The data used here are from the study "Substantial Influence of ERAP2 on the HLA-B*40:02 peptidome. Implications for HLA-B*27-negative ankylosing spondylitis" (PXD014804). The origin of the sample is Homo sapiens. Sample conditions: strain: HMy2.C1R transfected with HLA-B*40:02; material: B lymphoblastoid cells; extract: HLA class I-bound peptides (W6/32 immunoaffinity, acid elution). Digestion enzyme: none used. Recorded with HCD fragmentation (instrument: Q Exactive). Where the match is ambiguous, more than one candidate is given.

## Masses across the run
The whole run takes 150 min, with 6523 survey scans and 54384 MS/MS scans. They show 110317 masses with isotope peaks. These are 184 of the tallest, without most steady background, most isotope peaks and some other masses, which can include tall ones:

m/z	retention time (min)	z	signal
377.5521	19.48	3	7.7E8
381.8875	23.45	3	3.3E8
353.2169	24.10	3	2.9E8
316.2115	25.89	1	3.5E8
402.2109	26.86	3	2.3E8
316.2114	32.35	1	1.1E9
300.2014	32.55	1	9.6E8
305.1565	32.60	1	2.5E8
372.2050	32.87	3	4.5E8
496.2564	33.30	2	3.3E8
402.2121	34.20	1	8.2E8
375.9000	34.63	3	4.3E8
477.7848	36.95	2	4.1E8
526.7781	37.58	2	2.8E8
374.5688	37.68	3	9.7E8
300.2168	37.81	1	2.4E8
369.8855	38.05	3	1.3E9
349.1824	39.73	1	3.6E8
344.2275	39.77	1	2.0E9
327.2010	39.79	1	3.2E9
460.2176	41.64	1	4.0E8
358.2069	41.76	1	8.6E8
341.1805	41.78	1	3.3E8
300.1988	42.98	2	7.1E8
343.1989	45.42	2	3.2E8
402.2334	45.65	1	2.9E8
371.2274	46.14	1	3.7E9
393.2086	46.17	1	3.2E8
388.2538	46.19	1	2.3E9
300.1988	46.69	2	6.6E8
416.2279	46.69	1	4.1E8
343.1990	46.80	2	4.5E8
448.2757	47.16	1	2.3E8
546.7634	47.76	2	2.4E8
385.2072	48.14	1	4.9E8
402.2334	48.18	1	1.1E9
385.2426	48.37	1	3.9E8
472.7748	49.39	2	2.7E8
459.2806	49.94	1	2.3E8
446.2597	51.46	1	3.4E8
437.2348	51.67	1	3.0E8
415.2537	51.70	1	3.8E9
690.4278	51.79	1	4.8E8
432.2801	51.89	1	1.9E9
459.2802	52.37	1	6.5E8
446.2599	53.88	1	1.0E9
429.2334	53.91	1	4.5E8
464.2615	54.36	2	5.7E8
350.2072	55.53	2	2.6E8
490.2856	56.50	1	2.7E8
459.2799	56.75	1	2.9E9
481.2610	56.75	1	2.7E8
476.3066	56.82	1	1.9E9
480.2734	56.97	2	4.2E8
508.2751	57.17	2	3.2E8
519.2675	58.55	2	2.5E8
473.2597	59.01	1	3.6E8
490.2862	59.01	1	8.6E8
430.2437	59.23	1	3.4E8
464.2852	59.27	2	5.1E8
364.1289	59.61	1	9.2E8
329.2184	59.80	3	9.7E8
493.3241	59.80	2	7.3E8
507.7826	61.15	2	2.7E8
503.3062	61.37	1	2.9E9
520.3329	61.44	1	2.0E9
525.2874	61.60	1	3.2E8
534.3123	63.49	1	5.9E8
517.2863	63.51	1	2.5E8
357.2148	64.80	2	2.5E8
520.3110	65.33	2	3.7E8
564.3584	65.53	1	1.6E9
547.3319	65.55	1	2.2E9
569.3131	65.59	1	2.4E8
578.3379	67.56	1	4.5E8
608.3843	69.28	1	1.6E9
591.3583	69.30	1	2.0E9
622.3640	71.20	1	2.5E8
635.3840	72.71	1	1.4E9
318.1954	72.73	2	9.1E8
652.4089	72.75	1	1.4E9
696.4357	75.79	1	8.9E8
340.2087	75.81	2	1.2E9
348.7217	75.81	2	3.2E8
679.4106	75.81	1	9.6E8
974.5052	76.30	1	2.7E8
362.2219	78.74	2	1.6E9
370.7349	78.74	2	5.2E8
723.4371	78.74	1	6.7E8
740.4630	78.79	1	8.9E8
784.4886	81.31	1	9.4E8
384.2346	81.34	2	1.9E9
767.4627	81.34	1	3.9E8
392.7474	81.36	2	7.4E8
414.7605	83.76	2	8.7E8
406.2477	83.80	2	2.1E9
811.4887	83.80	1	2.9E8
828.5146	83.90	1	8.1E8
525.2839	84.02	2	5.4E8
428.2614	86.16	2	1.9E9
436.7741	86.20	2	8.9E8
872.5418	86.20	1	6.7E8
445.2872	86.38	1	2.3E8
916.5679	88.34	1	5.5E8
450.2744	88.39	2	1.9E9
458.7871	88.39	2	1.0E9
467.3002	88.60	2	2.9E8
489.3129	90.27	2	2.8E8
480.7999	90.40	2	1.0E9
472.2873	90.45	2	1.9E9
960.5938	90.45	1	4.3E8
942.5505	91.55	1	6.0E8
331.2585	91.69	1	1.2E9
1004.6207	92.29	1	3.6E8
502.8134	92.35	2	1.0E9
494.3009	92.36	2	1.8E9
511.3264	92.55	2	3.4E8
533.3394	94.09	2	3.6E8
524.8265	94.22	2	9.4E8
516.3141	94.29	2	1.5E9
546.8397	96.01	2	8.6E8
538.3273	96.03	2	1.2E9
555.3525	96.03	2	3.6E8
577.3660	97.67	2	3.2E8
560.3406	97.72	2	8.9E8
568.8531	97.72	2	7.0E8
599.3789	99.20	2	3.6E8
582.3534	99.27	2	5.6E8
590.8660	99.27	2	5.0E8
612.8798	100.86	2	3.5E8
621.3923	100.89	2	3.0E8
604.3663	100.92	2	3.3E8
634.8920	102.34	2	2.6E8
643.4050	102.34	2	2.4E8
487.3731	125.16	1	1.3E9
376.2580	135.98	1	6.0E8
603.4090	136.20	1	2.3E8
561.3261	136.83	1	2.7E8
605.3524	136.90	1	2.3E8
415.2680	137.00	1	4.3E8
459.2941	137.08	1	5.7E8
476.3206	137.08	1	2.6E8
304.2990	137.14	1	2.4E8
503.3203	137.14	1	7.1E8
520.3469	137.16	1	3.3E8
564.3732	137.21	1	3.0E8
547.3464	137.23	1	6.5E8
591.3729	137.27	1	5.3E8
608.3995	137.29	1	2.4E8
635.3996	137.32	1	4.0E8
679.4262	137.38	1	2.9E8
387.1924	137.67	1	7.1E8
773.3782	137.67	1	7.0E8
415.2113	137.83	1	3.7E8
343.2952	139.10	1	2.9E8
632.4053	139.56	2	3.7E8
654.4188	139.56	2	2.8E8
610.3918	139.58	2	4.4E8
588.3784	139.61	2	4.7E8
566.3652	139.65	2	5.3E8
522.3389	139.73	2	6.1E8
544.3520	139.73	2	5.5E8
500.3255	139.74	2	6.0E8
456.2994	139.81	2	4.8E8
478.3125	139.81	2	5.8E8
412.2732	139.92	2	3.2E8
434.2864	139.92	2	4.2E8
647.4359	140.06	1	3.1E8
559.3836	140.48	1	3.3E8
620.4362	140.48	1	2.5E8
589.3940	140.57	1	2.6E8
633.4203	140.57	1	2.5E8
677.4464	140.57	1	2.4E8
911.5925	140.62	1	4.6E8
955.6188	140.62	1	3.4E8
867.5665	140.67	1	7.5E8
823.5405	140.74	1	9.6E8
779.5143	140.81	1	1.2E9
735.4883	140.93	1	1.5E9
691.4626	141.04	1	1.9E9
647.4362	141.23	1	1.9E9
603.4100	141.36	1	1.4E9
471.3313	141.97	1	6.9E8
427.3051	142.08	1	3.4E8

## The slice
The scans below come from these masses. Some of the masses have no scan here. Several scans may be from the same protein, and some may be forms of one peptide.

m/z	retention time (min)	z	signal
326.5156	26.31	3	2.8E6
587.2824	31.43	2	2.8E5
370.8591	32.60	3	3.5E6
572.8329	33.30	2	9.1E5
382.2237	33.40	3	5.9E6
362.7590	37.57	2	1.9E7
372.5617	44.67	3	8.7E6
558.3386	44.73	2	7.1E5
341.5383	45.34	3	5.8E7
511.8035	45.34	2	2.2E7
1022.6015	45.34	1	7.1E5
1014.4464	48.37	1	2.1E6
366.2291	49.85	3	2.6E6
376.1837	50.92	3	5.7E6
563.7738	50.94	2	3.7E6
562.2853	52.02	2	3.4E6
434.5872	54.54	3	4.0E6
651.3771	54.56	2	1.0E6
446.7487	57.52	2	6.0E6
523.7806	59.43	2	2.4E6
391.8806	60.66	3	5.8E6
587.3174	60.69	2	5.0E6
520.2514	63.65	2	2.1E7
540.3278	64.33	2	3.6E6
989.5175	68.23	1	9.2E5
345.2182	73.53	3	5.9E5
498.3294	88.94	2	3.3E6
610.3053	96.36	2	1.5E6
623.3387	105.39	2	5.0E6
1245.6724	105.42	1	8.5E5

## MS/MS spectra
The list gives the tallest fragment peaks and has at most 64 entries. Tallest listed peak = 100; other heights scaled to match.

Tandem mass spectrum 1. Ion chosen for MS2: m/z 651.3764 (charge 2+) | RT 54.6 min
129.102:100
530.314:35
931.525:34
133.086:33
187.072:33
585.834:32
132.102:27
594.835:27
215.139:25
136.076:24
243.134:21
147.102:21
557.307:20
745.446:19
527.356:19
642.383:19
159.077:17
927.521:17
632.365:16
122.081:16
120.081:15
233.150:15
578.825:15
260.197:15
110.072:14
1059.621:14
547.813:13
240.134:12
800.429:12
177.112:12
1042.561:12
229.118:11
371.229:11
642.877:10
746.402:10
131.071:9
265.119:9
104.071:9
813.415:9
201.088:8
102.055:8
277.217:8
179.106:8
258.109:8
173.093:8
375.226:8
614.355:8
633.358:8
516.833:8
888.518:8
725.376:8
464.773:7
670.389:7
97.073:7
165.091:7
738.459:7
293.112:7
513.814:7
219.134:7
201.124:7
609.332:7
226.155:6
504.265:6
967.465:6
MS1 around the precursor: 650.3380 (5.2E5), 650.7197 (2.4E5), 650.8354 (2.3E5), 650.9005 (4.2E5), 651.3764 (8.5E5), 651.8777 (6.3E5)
Marked peaks: 132.102 y1, 260.197 y2, 375.226 y3, 504.265 y4, 632.365 y5, 745.446 y6, 931.525 y7, 1059.621 y8, 530.314 y8++, 594.835 y9++, 243.134 b2, 371.229 b3, 557.307 b4, 670.389 b5, 927.521 b7, 1042.561 b8, 585.834 b9++, 614.355 y5-H2O, 215.139 a2, 102.055 immonium E
Interpretation: LEKWLKEDKL
How sure: 99%
Protein: Clathrin heavy chain 1 (CLTC, Q00610) (or a close relative)

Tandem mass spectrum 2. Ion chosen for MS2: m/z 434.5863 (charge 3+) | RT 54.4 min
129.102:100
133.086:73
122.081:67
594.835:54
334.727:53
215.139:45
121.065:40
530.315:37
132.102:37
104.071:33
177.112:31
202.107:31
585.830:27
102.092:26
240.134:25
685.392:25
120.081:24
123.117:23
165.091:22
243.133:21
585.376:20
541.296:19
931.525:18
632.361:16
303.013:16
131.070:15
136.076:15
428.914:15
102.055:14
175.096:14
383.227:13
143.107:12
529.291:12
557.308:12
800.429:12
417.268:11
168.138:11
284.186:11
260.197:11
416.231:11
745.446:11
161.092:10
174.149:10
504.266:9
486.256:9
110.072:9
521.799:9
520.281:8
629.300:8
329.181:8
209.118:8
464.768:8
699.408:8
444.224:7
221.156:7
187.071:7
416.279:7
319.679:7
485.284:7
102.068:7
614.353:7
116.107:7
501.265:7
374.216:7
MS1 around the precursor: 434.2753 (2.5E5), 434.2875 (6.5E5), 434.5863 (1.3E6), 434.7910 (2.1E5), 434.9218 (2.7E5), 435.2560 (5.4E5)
The same neutral mass as scan 1, in a different charge state and at about the same time. Recurring here: that scan's y1, y2, y4, y5, y6, y7, y8++ and y9++.
Marked peaks: 132.102 y1, 260.197 y2, 504.266 y4, 632.361 y5, 745.446 y6, 931.525 y7, 530.315 y8++, 594.835 y9++, 243.133 b2, 557.308 b4, 585.830 b9++, 486.256 y4-H2O, 614.353 y5-H2O, 521.799 y8-NH3++, 177.112 b3-H2O++, 215.139 a2, 428.914 p-NH3+++, 444.224 EKW internal, 501.265 KEDK internal, 102.055 immonium E
Interpretation: LEKWLKEDKL
How sure: 99%
Protein: Clathrin heavy chain 1 (CLTC, Q00610) (or a close relative)

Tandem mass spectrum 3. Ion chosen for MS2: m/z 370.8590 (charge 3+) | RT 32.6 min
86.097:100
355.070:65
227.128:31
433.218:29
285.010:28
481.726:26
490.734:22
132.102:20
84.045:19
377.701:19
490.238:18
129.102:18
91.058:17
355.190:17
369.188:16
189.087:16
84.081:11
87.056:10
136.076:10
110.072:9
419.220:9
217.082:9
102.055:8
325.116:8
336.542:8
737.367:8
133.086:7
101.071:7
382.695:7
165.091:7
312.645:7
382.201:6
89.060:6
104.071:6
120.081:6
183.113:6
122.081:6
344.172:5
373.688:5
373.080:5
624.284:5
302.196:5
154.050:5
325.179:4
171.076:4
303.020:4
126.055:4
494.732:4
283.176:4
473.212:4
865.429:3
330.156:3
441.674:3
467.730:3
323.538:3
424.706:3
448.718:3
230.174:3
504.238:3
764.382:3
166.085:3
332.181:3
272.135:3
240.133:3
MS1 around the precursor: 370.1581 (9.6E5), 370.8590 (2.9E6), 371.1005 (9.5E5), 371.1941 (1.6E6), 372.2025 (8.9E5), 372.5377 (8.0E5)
Marked peaks: 132.102 y1, 217.082 b2, 624.284 b5, 312.645 b5++, 737.367 b6, 369.188 b6++, 865.429 b7, 433.218 b7++, 490.238 b8++, 424.706 b7-NH3++, 481.726 b8-NH3++, 189.087 a2, 84.045 immonium E-H2O, 86.097 immonium L/I, 87.056 immonium N, 101.071 immonium Q, 102.055 immonium E, 110.072 immonium H
Interpretation: SEHRNLQNL
How sure: 99%
Protein: Clathrin heavy chain 1 (CLTC, Q00610) (or a close relative)

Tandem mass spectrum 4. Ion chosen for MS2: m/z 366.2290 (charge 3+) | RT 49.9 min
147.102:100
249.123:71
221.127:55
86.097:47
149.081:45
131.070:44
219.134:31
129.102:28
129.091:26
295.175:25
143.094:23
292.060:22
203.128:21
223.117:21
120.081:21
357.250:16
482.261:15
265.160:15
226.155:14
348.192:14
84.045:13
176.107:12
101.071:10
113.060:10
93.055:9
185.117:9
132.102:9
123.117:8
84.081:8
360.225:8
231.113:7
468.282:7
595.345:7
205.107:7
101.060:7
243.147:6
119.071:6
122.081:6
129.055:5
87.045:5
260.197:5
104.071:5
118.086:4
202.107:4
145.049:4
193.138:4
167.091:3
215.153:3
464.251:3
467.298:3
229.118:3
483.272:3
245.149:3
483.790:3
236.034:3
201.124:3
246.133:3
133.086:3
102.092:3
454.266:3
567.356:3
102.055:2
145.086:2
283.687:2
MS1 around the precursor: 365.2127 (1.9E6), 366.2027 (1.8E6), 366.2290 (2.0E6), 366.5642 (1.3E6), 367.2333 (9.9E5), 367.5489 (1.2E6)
Marked peaks: 132.102 y1, 260.197 y2, 357.250 y3, 467.298 y4-H2O, 468.282 y4-NH3, 482.261 b4-NH3, 595.345 b5-NH3, 101.071 a1, 360.225 p-H2O+++, 84.045 immonium E-H2O, 84.081 immonium K-NH3, 86.097 immonium L/I, 102.055 immonium E
Interpretation: QEKILQPKL
How sure: 85%
Protein: Probable E3 ubiquitin-protein ligase HERC1 (HERC1, Q15751)

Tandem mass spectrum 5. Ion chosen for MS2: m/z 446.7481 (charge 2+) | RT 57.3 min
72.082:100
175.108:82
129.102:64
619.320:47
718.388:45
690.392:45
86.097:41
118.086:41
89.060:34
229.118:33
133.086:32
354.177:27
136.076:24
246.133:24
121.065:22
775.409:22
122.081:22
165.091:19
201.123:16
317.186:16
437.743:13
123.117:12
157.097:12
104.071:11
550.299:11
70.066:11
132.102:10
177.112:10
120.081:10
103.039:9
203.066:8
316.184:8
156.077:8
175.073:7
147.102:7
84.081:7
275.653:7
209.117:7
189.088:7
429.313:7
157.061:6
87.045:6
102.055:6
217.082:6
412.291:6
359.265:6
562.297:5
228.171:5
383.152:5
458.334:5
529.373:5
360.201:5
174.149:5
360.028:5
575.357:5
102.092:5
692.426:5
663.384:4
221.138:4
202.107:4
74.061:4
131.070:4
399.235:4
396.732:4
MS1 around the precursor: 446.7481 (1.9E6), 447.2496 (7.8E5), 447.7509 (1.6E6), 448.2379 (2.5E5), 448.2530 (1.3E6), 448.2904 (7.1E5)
Marked peaks: 118.086 y1, 175.108 y2, 399.235 b3, 562.297 b4, 619.320 b5, 718.388 b6, 775.409 b7, 157.097 y2-H2O, 690.392 a6, 437.743 p-H2O++, 72.082 immonium V, 86.097 immonium L/I, 102.055 immonium E, 136.076 immonium Y
Interpretation: RELYGVGV
How sure: 95%
Protein: Replication factor C subunit 3 (RFC3, P40938)

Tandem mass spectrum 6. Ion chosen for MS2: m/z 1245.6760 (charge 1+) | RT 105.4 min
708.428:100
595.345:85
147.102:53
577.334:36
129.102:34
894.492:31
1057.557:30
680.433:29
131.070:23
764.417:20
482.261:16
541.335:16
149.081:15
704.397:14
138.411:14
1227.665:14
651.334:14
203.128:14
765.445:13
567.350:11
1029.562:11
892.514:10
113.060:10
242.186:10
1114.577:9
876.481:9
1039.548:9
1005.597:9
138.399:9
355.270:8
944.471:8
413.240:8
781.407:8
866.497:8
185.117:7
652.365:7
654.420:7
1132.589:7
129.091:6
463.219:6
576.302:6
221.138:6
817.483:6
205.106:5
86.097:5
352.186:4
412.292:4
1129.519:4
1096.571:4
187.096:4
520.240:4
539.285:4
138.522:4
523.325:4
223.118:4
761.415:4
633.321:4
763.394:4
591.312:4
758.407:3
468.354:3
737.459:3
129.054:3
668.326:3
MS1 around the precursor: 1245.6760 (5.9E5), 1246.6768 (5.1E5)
Marked peaks: 352.186 y3, 651.334 y6, 764.417 y7, 892.514 y8, 1005.597 y9, 482.261 b4, 595.345 b5, 708.428 b6, 765.445 b7, 894.492 b8, 1057.557 b9, 1114.577 b10, 463.219 y4-H2O, 520.240 y5-H2O, 633.321 y6-H2O, 577.334 b5-H2O, 876.481 b8-H2O, 1039.548 b9-H2O, 1096.571 b10-H2O, 567.350 a5, 680.433 a6, 737.459 a7, 866.497 a8, 1029.562 a9, 1227.665 p-H2O, 242.186 LK internal, 355.270 LKL internal, 412.292 KLIG internal, 413.240 LIGE internal, 468.354 LKLI internal, 86.097 immonium L/I
Interpretation: [Gln->pyro-Glu]-QELKLIGEYGL
How sure: 99%
Protein: Small ribosomal subunit protein uS4 (RPS9, P46781)

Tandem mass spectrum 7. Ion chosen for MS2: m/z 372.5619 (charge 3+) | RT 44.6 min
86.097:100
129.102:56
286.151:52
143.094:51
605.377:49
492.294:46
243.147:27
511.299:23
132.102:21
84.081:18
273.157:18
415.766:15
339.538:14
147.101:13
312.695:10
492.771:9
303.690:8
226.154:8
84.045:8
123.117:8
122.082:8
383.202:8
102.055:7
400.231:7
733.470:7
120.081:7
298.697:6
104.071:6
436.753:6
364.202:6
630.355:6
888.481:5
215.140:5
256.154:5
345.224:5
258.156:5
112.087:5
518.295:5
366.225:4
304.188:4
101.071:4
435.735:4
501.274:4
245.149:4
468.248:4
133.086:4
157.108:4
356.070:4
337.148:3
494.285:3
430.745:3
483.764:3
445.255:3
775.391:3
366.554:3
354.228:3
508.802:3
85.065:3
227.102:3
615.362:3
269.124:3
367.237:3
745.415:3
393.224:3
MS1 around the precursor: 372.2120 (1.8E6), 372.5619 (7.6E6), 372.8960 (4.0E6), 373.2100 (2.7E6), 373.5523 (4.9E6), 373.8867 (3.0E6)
Marked peaks: 345.224 y3, 492.294 y4, 605.377 y5, 733.470 y6, 367.237 y6++, 415.766 y7++, 286.151 b2, 383.202 b3, 511.299 b4, 256.154 b4++, 312.695 b5++, 269.124 b2-NH3, 303.690 b5-H2O++, 258.156 a2, 366.554 p-H2O+++, 226.154 PK internal, 227.102 EP internal, 84.045 immonium E-H2O, 84.081 immonium K-NH3, 86.097 immonium L/I, 102.055 immonium E, 112.087 immonium R-NH3, 120.081 immonium F
Interpretation: REPKLFRAV
How sure: 99%
Protein: Serine/threonine-protein phosphatase 6 catalytic subunit (PPP6C, O00743)

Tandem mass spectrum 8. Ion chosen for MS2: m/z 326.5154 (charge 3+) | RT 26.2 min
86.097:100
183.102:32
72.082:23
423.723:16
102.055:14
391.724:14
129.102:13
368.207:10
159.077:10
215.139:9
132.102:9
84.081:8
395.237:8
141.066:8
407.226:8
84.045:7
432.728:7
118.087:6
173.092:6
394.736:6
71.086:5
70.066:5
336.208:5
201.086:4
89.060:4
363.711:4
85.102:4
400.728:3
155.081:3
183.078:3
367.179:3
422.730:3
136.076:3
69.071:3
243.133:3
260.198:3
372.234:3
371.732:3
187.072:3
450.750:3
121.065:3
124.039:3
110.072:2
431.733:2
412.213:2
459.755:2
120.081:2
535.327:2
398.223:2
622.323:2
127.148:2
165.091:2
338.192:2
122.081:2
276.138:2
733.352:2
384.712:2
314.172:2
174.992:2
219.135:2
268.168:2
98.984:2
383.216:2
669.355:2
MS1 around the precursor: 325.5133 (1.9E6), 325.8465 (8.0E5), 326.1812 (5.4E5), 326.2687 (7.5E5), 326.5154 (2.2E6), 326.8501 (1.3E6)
Marked peaks: 132.102 y1, 260.198 y2, 535.327 y4, 268.168 y4++, 368.207 y6++, 432.728 y7++, 243.133 b2, 314.172 b3, 423.723 b7++, 336.208 y6-CH4SO++, 400.728 y7-CH4SO++, 215.139 a2, 84.045 immonium E-H2O, 84.081 immonium K-NH3, 86.097 immonium L/I, 102.055 immonium E
Interpretation: LEAEM[Oxidation]KKL
How sure: 99%
Protein: Structural maintenance of chromosomes protein 2 (SMC2, O95347)

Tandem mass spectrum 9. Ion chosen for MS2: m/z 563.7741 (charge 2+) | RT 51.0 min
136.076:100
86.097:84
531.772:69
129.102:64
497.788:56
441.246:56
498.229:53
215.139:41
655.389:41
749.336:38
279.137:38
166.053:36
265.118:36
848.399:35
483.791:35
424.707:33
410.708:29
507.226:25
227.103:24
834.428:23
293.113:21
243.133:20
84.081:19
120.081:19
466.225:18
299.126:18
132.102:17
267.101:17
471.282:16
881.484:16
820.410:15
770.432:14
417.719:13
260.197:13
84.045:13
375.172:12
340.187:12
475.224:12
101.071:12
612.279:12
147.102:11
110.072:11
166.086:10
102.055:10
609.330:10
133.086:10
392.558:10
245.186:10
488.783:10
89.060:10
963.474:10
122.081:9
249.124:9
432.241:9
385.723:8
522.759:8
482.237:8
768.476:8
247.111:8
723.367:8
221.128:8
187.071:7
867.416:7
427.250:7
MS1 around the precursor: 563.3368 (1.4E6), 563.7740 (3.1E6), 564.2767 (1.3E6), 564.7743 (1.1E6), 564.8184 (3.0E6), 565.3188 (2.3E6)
Marked peaks: 132.102 y1, 279.137 y2, 834.428 y6, 417.719 y6++, 963.474 y7, 482.237 y7++, 293.113 b2, 612.279 b4, 749.336 b5, 375.172 b5++, 848.399 b6, 424.707 b6++, 498.229 b7++, 215.139 y2-CH4SO, 770.432 y6-CH4SO, 265.118 a2, 820.410 a6, 531.772 p-CH4SO++, 84.045 immonium E-H2O, 86.097 immonium L/I, 102.055 immonium E, 110.072 immonium H, 136.076 immonium Y
Interpretation: YEYRHVM[Oxidation]L
How sure: 99%
Protein: Cyclin-dependent kinases regulatory subunit 2 (CKS2, P33552)

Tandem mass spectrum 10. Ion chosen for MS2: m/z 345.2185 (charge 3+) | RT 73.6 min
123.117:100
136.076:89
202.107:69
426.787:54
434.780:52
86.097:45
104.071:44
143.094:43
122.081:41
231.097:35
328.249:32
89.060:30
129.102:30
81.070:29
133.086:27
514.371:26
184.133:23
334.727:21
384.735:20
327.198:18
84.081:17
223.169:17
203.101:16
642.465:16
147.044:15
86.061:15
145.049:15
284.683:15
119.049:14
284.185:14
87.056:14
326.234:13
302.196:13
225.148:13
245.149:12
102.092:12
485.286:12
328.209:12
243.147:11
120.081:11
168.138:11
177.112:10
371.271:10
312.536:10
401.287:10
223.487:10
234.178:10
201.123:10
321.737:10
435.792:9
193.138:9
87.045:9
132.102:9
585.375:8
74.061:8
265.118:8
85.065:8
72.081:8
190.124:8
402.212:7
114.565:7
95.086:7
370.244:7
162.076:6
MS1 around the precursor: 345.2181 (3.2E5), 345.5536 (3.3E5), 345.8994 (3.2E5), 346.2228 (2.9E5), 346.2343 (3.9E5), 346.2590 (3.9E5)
Marked peaks: 132.102 y1, 401.287 y3, 514.371 y4, 642.465 y5, 321.737 y5++, 371.271 y6++, 435.792 y7++, 426.787 y7-H2O++, 265.118 a2, 72.081 immonium V, 84.081 immonium K-NH3, 86.097 immonium L/I, 136.076 immonium Y
Interpretation: YEVKLRLL
How sure: 99%
Protein: Helicase MOV-10 (MOV10, Q9HCE1)

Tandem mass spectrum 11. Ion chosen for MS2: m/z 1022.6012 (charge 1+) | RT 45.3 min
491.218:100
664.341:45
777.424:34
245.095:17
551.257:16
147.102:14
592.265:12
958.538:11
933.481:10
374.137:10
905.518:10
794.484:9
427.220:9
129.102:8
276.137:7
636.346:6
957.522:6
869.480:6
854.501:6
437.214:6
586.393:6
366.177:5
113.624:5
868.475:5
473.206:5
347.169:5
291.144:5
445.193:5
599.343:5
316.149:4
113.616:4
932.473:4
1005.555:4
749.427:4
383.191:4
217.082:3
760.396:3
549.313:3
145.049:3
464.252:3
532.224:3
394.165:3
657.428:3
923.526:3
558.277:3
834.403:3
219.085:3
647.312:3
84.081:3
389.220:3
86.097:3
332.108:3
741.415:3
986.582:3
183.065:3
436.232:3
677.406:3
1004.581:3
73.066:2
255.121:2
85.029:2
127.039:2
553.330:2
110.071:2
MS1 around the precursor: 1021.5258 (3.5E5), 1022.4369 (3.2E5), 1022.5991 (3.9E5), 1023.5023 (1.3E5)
Marked peaks: 586.393 y5, 657.428 y6, 794.484 y7, 923.526 y8, 366.177 b3, 437.214 b4, 551.257 b5, 664.341 b6, 777.424 b7, 905.518 b8, 647.312 b6-NH3, 760.396 b7-NH3, 636.346 a6, 749.427 a7, 1004.581 p-H2O, 436.232 HANI internal, 84.081 immonium K-NH3, 86.097 immonium L/I, 110.071 immonium H
Interpretation: VEHANIIKV
How sure: 99%
Protein: PAS domain-containing serine/threonine-protein kinase (PASK, Q96RG2)

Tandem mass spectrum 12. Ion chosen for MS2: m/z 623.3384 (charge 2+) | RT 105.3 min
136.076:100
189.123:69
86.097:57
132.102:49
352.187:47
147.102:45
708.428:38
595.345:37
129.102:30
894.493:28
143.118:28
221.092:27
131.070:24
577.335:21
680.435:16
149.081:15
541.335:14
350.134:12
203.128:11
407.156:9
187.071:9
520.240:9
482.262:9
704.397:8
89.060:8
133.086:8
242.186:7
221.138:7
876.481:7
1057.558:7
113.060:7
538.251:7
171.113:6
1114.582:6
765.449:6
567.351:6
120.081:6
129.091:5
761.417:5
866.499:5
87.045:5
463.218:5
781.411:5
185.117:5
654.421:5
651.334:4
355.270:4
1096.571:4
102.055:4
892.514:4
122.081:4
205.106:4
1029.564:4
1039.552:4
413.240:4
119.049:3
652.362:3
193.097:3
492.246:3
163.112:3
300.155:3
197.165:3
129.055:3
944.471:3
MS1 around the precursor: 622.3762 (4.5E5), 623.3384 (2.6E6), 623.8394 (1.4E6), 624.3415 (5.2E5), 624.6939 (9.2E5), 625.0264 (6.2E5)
The same neutral mass as scan 6, in a different charge state and at about the same time. Recurring here: scan 6's b6, b7, b8, b9, b10, y3, y6 and y8.
Marked peaks: 132.102 y1, 189.123 y2, 352.187 y3, 538.251 y5, 651.334 y6, 892.514 y8, 482.262 b4, 595.345 b5, 708.428 b6, 765.449 b7, 894.493 b8, 1057.558 b9, 1114.582 b10, 171.113 y2-H2O, 463.218 y4-H2O, 520.240 y5-H2O, 577.335 b5-H2O, 876.481 b8-H2O, 1039.552 b9-H2O, 1096.571 b10-H2O, 567.351 a5, 680.435 a6, 866.499 a8, 1029.564 a9, 187.071 GE internal, 193.097 YG-CO internal, 221.092 YG internal, 242.186 LK internal, 300.155 IGE internal, 350.134 GEY internal, 355.270 LKL internal, 407.156 GEYG internal, 413.240 LIGE internal, 86.097 immonium L/I, 102.055 immonium E, 136.076 immonium Y
Interpretation: [Gln->pyro-Glu]-QELKLIGEYGL
How sure: 99%
Protein: Small ribosomal subunit protein uS4 (RPS9, P46781)

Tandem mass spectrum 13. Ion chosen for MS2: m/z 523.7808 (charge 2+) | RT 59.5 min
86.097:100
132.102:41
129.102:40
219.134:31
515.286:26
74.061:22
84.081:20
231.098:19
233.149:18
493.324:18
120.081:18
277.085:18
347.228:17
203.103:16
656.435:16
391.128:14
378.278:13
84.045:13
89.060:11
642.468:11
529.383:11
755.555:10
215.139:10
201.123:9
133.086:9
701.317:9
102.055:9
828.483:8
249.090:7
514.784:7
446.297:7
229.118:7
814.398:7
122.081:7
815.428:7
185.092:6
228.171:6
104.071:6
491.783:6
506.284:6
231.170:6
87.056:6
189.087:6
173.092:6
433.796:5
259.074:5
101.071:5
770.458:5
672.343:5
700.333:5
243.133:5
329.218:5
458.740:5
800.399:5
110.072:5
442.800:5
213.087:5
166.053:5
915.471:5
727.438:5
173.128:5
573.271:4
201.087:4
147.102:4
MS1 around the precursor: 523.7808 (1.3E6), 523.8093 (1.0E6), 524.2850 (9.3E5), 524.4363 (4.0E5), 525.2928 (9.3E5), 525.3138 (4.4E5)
Marked peaks: 132.102 y1, 219.134 y2, 347.228 y3, 446.297 y4, 656.435 y6, 277.085 b2, 391.128 b3, 700.333 b6, 201.123 y2-H2O, 329.218 y3-H2O, 215.139 y4-NH3++, 213.087 b2-CH4SO, 259.074 b2-H2O, 249.090 a2, 672.343 a6, 491.783 p-CH4SO++, 84.045 immonium E-H2O, 84.081 immonium K-NH3, 86.097 immonium L/I, 87.056 immonium N, 102.055 immonium E
Interpretation: M[Oxidation]ENPIVKSL
How sure: 99%
Protein: Protein PALS2 (PALS2, Q9NZW5)

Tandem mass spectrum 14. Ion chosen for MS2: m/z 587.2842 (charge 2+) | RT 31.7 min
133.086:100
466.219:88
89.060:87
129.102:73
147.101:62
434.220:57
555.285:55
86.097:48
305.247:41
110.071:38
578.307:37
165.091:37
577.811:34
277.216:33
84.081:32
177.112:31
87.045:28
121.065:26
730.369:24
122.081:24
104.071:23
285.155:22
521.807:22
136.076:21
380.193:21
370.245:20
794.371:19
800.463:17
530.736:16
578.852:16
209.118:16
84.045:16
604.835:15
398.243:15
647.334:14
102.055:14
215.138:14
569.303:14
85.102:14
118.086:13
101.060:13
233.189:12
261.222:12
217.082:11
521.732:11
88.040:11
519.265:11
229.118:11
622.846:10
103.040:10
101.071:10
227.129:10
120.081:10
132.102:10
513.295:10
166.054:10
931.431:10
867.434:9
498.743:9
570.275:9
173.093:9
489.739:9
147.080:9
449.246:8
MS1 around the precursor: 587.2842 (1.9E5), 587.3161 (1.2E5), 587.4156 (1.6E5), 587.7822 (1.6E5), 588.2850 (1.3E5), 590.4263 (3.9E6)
Marked peaks: 132.102 y1, 647.334 y5, 794.371 y6, 931.431 y7, 466.219 y7++, 530.736 y8++, 380.193 b3, 521.732 b8++, 730.369 y6-CH4SO, 867.434 y7-CH4SO, 434.220 y7-CH4SO++, 498.743 y8-CH4SO++, 215.138 a2, 555.285 p-CH4SO++, 84.045 immonium E-H2O, 86.097 immonium L/I, 102.055 immonium E, 110.071 immonium H
Interpretation: LEHM[Oxidation]ETERL
How sure: 99%
Protein: Centromere-associated protein E (CENPE, Q02224)

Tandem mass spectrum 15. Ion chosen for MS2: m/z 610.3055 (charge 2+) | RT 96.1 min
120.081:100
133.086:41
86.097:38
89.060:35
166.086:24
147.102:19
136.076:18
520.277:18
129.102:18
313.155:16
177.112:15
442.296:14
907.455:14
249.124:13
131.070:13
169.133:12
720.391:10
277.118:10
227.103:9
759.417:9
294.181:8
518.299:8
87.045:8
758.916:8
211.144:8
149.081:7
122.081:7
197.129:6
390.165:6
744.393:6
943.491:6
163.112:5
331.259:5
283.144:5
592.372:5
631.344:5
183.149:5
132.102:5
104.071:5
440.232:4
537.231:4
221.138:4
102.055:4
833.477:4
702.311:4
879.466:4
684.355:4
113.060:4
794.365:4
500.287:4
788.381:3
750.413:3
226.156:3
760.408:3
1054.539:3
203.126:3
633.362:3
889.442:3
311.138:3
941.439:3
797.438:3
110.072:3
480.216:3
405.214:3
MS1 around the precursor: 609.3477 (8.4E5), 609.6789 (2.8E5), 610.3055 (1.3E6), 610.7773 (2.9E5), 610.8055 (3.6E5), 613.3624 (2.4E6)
Marked peaks: 166.086 y1, 313.155 y2, 702.311 y5, 943.491 y7, 277.118 b2, 405.214 b3, 518.299 b4, 744.393 b6, 907.455 b7, 500.287 b4-H2O, 889.442 b7-H2O, 249.124 a2, 879.466 a7, 183.149 LP-CO internal, 211.144 LP internal, 227.103 PE internal, 283.144 YF-CO internal, 311.138 YF internal, 390.165 PEY internal, 537.231 PEYF internal, 86.097 immonium L/I, 102.055 immonium E, 120.081 immonium F, 136.076 immonium Y
Interpretation: FEKLPEYFF
How sure: 99%
Protein: Fanconi anemia group D2 protein (FANCD2, Q9BXW9)

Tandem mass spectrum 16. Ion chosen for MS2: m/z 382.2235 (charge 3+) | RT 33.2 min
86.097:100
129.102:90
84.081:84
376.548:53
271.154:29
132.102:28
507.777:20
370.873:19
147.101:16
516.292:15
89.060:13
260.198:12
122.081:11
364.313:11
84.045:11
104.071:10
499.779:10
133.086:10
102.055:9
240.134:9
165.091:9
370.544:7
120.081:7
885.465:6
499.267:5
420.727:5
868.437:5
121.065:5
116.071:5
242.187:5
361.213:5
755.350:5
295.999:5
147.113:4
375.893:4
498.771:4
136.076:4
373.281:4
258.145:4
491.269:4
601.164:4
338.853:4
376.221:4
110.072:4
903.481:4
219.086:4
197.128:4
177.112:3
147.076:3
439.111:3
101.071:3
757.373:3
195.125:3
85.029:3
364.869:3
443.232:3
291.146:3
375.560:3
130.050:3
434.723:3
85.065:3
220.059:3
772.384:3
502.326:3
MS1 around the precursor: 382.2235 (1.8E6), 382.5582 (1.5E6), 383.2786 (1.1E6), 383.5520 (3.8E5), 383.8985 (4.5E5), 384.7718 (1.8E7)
Marked peaks: 132.102 y1, 260.198 y2, 373.281 y3, 502.326 y4, 258.145 b2, 772.384 b6, 885.465 b7, 443.232 b7++, 242.187 y2-H2O, 499.779 y8-H2O++, 240.134 b2-H2O, 121.065 b2-NH3++, 755.350 b6-NH3, 868.437 b7-NH3, 434.723 b7-NH3++, 498.771 b8-NH3++, 376.221 p-H2O+++, 376.548 p-NH3+++, 84.045 immonium E-H2O, 84.081 immonium K-NH3, 86.097 immonium L/I, 101.071 immonium Q, 102.055 immonium E
Interpretation: KEKEQEIKL
How sure: 99%
Protein: Probable E3 ubiquitin-protein ligase HERC1 (HERC1, Q15751)

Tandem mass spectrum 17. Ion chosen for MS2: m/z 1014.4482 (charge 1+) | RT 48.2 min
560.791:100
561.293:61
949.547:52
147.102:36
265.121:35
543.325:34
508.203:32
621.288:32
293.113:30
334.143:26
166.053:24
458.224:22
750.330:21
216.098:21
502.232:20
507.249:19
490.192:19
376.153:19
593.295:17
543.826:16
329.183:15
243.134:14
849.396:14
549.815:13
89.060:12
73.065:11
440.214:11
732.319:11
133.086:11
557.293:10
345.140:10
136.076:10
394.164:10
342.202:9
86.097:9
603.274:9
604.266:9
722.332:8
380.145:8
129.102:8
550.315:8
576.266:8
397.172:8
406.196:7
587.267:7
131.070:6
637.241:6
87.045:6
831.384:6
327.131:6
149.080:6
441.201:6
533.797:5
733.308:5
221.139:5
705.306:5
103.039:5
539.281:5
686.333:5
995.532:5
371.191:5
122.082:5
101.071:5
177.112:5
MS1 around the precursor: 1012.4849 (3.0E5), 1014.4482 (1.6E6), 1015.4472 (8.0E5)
Marked peaks: 166.053 y1, 265.121 y2, 394.164 y3, 507.249 y4, 722.332 y6, 293.113 b2, 380.145 b3, 508.203 b4, 621.288 b5, 750.330 b6, 849.396 b7, 376.153 y3-H2O, 705.306 y6-NH3, 490.192 b4-H2O, 603.274 b5-H2O, 604.266 b5-NH3, 732.319 b6-H2O, 733.308 b6-NH3, 831.384 b7-H2O, 593.295 a5, 327.131 ESQ-H2O internal, 329.183 SQI internal, 342.202 IEV internal, 345.140 ESQ internal, 371.191 QIE internal, 458.224 ESQI internal, 86.097 immonium L/I, 101.071 immonium Q, 136.076 immonium Y
Interpretation: YESQIEVM[Oxidation]
How sure: 99%
Protein: Structural maintenance of chromosomes protein 2 (SMC2, O95347)

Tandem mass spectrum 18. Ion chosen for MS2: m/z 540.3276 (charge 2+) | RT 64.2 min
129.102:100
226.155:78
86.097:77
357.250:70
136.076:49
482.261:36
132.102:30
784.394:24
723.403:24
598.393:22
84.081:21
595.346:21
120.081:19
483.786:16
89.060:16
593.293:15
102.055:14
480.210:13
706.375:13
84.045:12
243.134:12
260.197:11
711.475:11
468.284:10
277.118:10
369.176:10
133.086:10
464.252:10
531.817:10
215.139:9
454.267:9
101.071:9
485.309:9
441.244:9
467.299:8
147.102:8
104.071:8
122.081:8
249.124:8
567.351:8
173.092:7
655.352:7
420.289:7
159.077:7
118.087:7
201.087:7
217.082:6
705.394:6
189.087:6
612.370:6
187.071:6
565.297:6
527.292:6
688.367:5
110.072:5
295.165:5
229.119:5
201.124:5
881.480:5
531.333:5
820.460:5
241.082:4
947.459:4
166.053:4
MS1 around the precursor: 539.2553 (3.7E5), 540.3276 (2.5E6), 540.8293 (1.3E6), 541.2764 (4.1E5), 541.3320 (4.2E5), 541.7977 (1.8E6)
Compared with scan 4, the neutral mass is about 17.02 Da lighter. The peaks in common include scan 4's y1, y2 and y3.
Marked peaks: 132.102 y1, 260.197 y2, 357.250 y3, 485.309 y4, 598.393 y5, 711.475 y6, 420.289 y7++, 241.082 b2, 369.176 b3, 482.261 b4, 595.346 b5, 723.403 b6, 820.460 b7, 467.299 y4-H2O, 468.284 y4-NH3, 464.252 b4-H2O, 705.394 b6-H2O, 706.375 b6-NH3, 84.045 a1, 454.267 a4, 567.351 a5, 531.817 p-NH3++, 84.081 immonium K-NH3, 86.097 immonium L/I, 101.071 immonium Q, 102.055 immonium E
Interpretation: [Gln->pyro-Glu]-QEKILQPKL
How sure: 99%
Protein: Probable E3 ubiquitin-protein ligase HERC1 (HERC1, Q15751)

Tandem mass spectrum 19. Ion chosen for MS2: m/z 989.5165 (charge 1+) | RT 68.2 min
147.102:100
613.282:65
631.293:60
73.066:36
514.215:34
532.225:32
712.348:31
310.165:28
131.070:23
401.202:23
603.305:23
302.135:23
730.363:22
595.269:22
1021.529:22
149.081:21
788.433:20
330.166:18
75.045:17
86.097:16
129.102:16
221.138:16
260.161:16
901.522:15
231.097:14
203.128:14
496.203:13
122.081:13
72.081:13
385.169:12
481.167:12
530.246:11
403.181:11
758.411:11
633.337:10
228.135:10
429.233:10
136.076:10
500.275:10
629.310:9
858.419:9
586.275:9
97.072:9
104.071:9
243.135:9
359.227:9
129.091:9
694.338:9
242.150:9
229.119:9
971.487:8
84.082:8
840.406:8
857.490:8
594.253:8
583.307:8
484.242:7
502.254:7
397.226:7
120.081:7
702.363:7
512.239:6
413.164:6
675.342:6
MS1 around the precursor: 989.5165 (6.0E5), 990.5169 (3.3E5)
Marked peaks: 260.161 y2, 359.227 y3, 231.097 b2, 302.135 b3, 403.181 b4, 532.225 b5, 631.293 b6, 730.363 b7, 858.419 b8, 242.150 y2-H2O, 385.169 b4-H2O, 514.215 b5-H2O, 613.282 b6-H2O, 712.348 b7-H2O, 840.406 b8-H2O, 702.363 a7, 330.166 TEV internal, 401.202 ATEV internal, 429.233 TEVV internal, 72.081 immonium V, 86.097 immonium L/I
Interpretation: TEATEVVQL
How sure: 99%
Protein: Fanconi anemia group D2 protein (FANCD2, Q9BXW9)

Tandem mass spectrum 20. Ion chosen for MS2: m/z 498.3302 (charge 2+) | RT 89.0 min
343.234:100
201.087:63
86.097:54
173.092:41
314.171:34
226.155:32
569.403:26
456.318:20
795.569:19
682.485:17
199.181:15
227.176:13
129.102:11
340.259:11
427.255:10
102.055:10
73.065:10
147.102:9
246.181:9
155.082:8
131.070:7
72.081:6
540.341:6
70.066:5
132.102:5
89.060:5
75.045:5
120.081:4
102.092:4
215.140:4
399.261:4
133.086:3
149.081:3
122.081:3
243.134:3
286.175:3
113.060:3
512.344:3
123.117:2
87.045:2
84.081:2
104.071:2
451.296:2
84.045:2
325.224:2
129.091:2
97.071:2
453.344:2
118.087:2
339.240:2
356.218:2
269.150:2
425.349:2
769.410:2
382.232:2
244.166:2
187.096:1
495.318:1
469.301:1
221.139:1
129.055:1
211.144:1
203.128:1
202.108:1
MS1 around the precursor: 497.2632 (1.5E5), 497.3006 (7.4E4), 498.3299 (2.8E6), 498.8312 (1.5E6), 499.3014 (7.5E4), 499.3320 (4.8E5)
Marked peaks: 118.087 y1, 246.181 y2, 343.234 y3, 456.318 y4, 569.403 y5, 682.485 y6, 795.569 y7, 201.087 b2, 314.171 b3, 427.255 b4, 540.341 b5, 325.224 y3-H2O, 173.092 a2, 286.175 a3, 399.261 a4, 512.344 a5, 199.181 LL-CO internal, 211.144 IP internal, 215.140 EL-CO internal, 226.155 PK internal, 227.176 LL internal, 243.134 EL internal, 339.240 IPK internal, 340.259 LLL internal, 356.218 ELL internal, 453.344 LLLI internal, 469.301 ELLL internal, 70.066 immonium P, 72.081 immonium V, 84.045 immonium E-H2O, 84.081 immonium K-NH3, 86.097 immonium L/I, 102.055 immonium E
Interpretation: AELLLIPKV
How sure: 99%
Protein: Probable E3 ubiquitin-protein ligase HERC1 (HERC1, Q15751)

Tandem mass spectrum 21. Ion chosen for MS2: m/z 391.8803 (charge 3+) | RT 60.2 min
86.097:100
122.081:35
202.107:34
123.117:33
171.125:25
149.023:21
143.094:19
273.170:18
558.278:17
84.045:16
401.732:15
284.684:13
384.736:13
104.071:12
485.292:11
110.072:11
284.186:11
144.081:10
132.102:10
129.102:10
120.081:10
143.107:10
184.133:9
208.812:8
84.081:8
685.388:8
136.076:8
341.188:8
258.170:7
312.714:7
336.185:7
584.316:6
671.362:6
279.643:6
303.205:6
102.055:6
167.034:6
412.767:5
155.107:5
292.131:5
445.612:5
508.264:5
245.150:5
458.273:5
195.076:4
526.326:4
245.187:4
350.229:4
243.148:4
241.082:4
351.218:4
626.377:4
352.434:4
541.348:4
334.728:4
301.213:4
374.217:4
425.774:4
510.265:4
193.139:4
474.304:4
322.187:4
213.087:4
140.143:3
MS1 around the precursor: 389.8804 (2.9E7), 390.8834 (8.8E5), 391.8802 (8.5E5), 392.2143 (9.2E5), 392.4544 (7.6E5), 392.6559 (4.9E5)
Marked peaks: 132.102 y1, 245.187 y2, 401.732 y6++, 458.273 y7++, 241.082 b2-H2O, 510.265 b4-H2O, 102.055 a1, 558.278 RYTH internal, 84.045 immonium E-H2O, 86.097 immonium L/I, 110.072 immonium H, 136.076 immonium Y
Interpretation: EEIRYTHIL
How sure: 95%
Protein: tRNA pseudouridine(38/39) synthase (PUS3, Q9BZE2)

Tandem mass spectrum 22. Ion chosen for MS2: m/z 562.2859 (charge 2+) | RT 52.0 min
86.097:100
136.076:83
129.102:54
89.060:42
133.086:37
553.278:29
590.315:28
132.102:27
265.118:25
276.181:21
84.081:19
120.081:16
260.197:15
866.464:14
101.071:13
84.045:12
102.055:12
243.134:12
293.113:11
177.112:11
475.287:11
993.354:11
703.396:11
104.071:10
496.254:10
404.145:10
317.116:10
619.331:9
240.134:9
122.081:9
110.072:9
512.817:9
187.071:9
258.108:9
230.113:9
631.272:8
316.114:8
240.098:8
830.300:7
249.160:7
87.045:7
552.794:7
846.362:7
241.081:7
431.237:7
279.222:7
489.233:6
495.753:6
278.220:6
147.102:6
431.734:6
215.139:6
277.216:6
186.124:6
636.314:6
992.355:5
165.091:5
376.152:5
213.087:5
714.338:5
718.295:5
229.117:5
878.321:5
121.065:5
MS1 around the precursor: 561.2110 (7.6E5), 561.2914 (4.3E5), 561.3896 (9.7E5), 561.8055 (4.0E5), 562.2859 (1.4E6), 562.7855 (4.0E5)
Marked peaks: 132.102 y1, 260.197 y2, 475.287 y4, 590.315 y5, 703.396 y6, 866.464 y7, 258.108 b2, 240.098 b2-H2O, 241.081 b2-NH3, 404.145 b3-NH3, 631.272 b5-H2O, 846.362 b7-H2O, 101.071 a1, 230.113 a2, 553.278 p-H2O++, 229.117 ID internal, 265.118 EY-CO internal, 293.113 EY internal, 84.045 immonium E-H2O, 84.081 immonium K-NH3, 86.097 immonium L/I, 102.055 immonium E, 136.076 immonium Y
Interpretation: QEYIDSQKL
How sure: 99%
Protein: Centromere-associated protein E (CENPE, Q02224)

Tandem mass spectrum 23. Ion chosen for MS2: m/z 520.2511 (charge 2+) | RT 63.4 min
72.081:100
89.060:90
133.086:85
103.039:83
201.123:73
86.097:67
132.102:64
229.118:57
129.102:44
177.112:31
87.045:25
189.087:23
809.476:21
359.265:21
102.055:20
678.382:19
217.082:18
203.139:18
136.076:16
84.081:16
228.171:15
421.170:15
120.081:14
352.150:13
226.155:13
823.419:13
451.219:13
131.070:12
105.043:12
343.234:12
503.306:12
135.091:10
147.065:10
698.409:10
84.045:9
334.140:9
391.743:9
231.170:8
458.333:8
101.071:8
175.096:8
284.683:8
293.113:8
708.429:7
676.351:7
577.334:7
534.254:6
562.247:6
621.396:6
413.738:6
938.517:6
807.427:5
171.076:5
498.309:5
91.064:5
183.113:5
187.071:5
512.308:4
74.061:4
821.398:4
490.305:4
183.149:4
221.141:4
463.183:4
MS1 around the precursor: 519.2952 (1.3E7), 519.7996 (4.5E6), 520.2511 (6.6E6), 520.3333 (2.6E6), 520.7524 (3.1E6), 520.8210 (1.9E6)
Marked peaks: 132.102 y1, 203.139 y2, 293.113 b2, 421.170 b3, 534.254 b4, 84.045 immonium E-H2O, 86.097 immonium L/I, 101.071 immonium Q, 102.055 immonium E, 136.076 immonium Y
Interpretation: YEQLSSEAL
How sure: 95%
Protein: Large ribosomal subunit protein uL16 (RPL10, P27635) (or a close relative)
Likely co-fragmented peptide: VETSYVKVL, charge 2, m/z 519.30; its peaks: 229.118 b2, 231.170 y2, 359.265 y3, 458.333 y4, 621.396 y5, 708.429 y6, 807.427 b7, 809.476 y7, 938.517 y8

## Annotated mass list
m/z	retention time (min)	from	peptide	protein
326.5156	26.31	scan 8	LEAEM[Oxidation]KKL	SMC2
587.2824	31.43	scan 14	LEHM[Oxidation]ETERL	CENPE
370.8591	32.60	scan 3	SEHRNLQNL	CLTC (or a close relative)
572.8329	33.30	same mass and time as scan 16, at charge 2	KEKEQEIKL	HERC1
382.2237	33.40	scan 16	KEKEQEIKL	HERC1
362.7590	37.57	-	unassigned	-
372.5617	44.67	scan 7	REPKLFRAV	PPP6C
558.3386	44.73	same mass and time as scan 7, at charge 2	REPKLFRAV	PPP6C
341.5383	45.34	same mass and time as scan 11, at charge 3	VEHANIIKV	PASK
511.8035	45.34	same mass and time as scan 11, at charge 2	VEHANIIKV	PASK
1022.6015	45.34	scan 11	VEHANIIKV	PASK
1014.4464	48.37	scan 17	YESQIEVM[Oxidation]	SMC2
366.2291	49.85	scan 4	QEKILQPKL	HERC1
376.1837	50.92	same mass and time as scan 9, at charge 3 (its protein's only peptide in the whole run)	YEYRHVM[Oxidation]L	CKS2 (rests on one peptide)
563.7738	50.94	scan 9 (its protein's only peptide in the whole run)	YEYRHVM[Oxidation]L	CKS2 (rests on one peptide)
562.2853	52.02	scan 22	QEYIDSQKL	CENPE
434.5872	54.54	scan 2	LEKWLKEDKL	CLTC (or a close relative)
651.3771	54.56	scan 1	LEKWLKEDKL	CLTC (or a close relative)
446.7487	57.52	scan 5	RELYGVGV	RFC3
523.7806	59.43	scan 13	M[Oxidation]ENPIVKSL	PALS2
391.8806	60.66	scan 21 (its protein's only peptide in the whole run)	EEIRYTHIL	PUS3 (rests on one peptide)
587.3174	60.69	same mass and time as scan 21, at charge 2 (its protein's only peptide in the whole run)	EEIRYTHIL	PUS3 (rests on one peptide)
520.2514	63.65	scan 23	YEQLSSEAL	RPL10 (or a close relative)
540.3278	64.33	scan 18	[Gln->pyro-Glu]-QEKILQPKL	HERC1
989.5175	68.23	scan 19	TEATEVVQL	FANCD2
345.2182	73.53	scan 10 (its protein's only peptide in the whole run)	YEVKLRLL	MOV10 (rests on one peptide)
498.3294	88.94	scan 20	AELLLIPKV	HERC1
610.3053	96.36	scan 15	FEKLPEYFF	FANCD2
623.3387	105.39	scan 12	[Gln->pyro-Glu]-QELKLIGEYGL	RPS9
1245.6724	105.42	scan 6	[Gln->pyro-Glu]-QELKLIGEYGL	RPS9

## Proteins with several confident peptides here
- Scans 1, 2 and 3: 2 peptides of Clathrin heavy chain 1 (CLTC, Q00610). These scans cover residues 448-457 and 1019-1027 of its 1675 residues. Each could also come from a close relative.
- Scans 4, 16, 18 and 20: 3 peptides of Probable E3 ubiquitin-protein ligase HERC1 (HERC1, Q15751). These scans cover residues 390-398, 2007-2015 and 2529-2537 of its 4861 residues.
- Scans 8 and 17: 2 peptides of Structural maintenance of chromosomes protein 2 (SMC2, O95347). These scans cover residues 461-468 and 850-857 of its 1197 residues.
- Scans 14 and 22: 2 peptides of Centromere-associated protein E (CENPE, Q02224). These scans cover residues 595-603 and 1174-1182 of its 2701 residues.
- Scans 15 and 19: 2 peptides of Fanconi anemia group D2 protein (FANCD2, Q9BXW9). These scans cover residues 154-162 and 952-960 of its 1451 residues.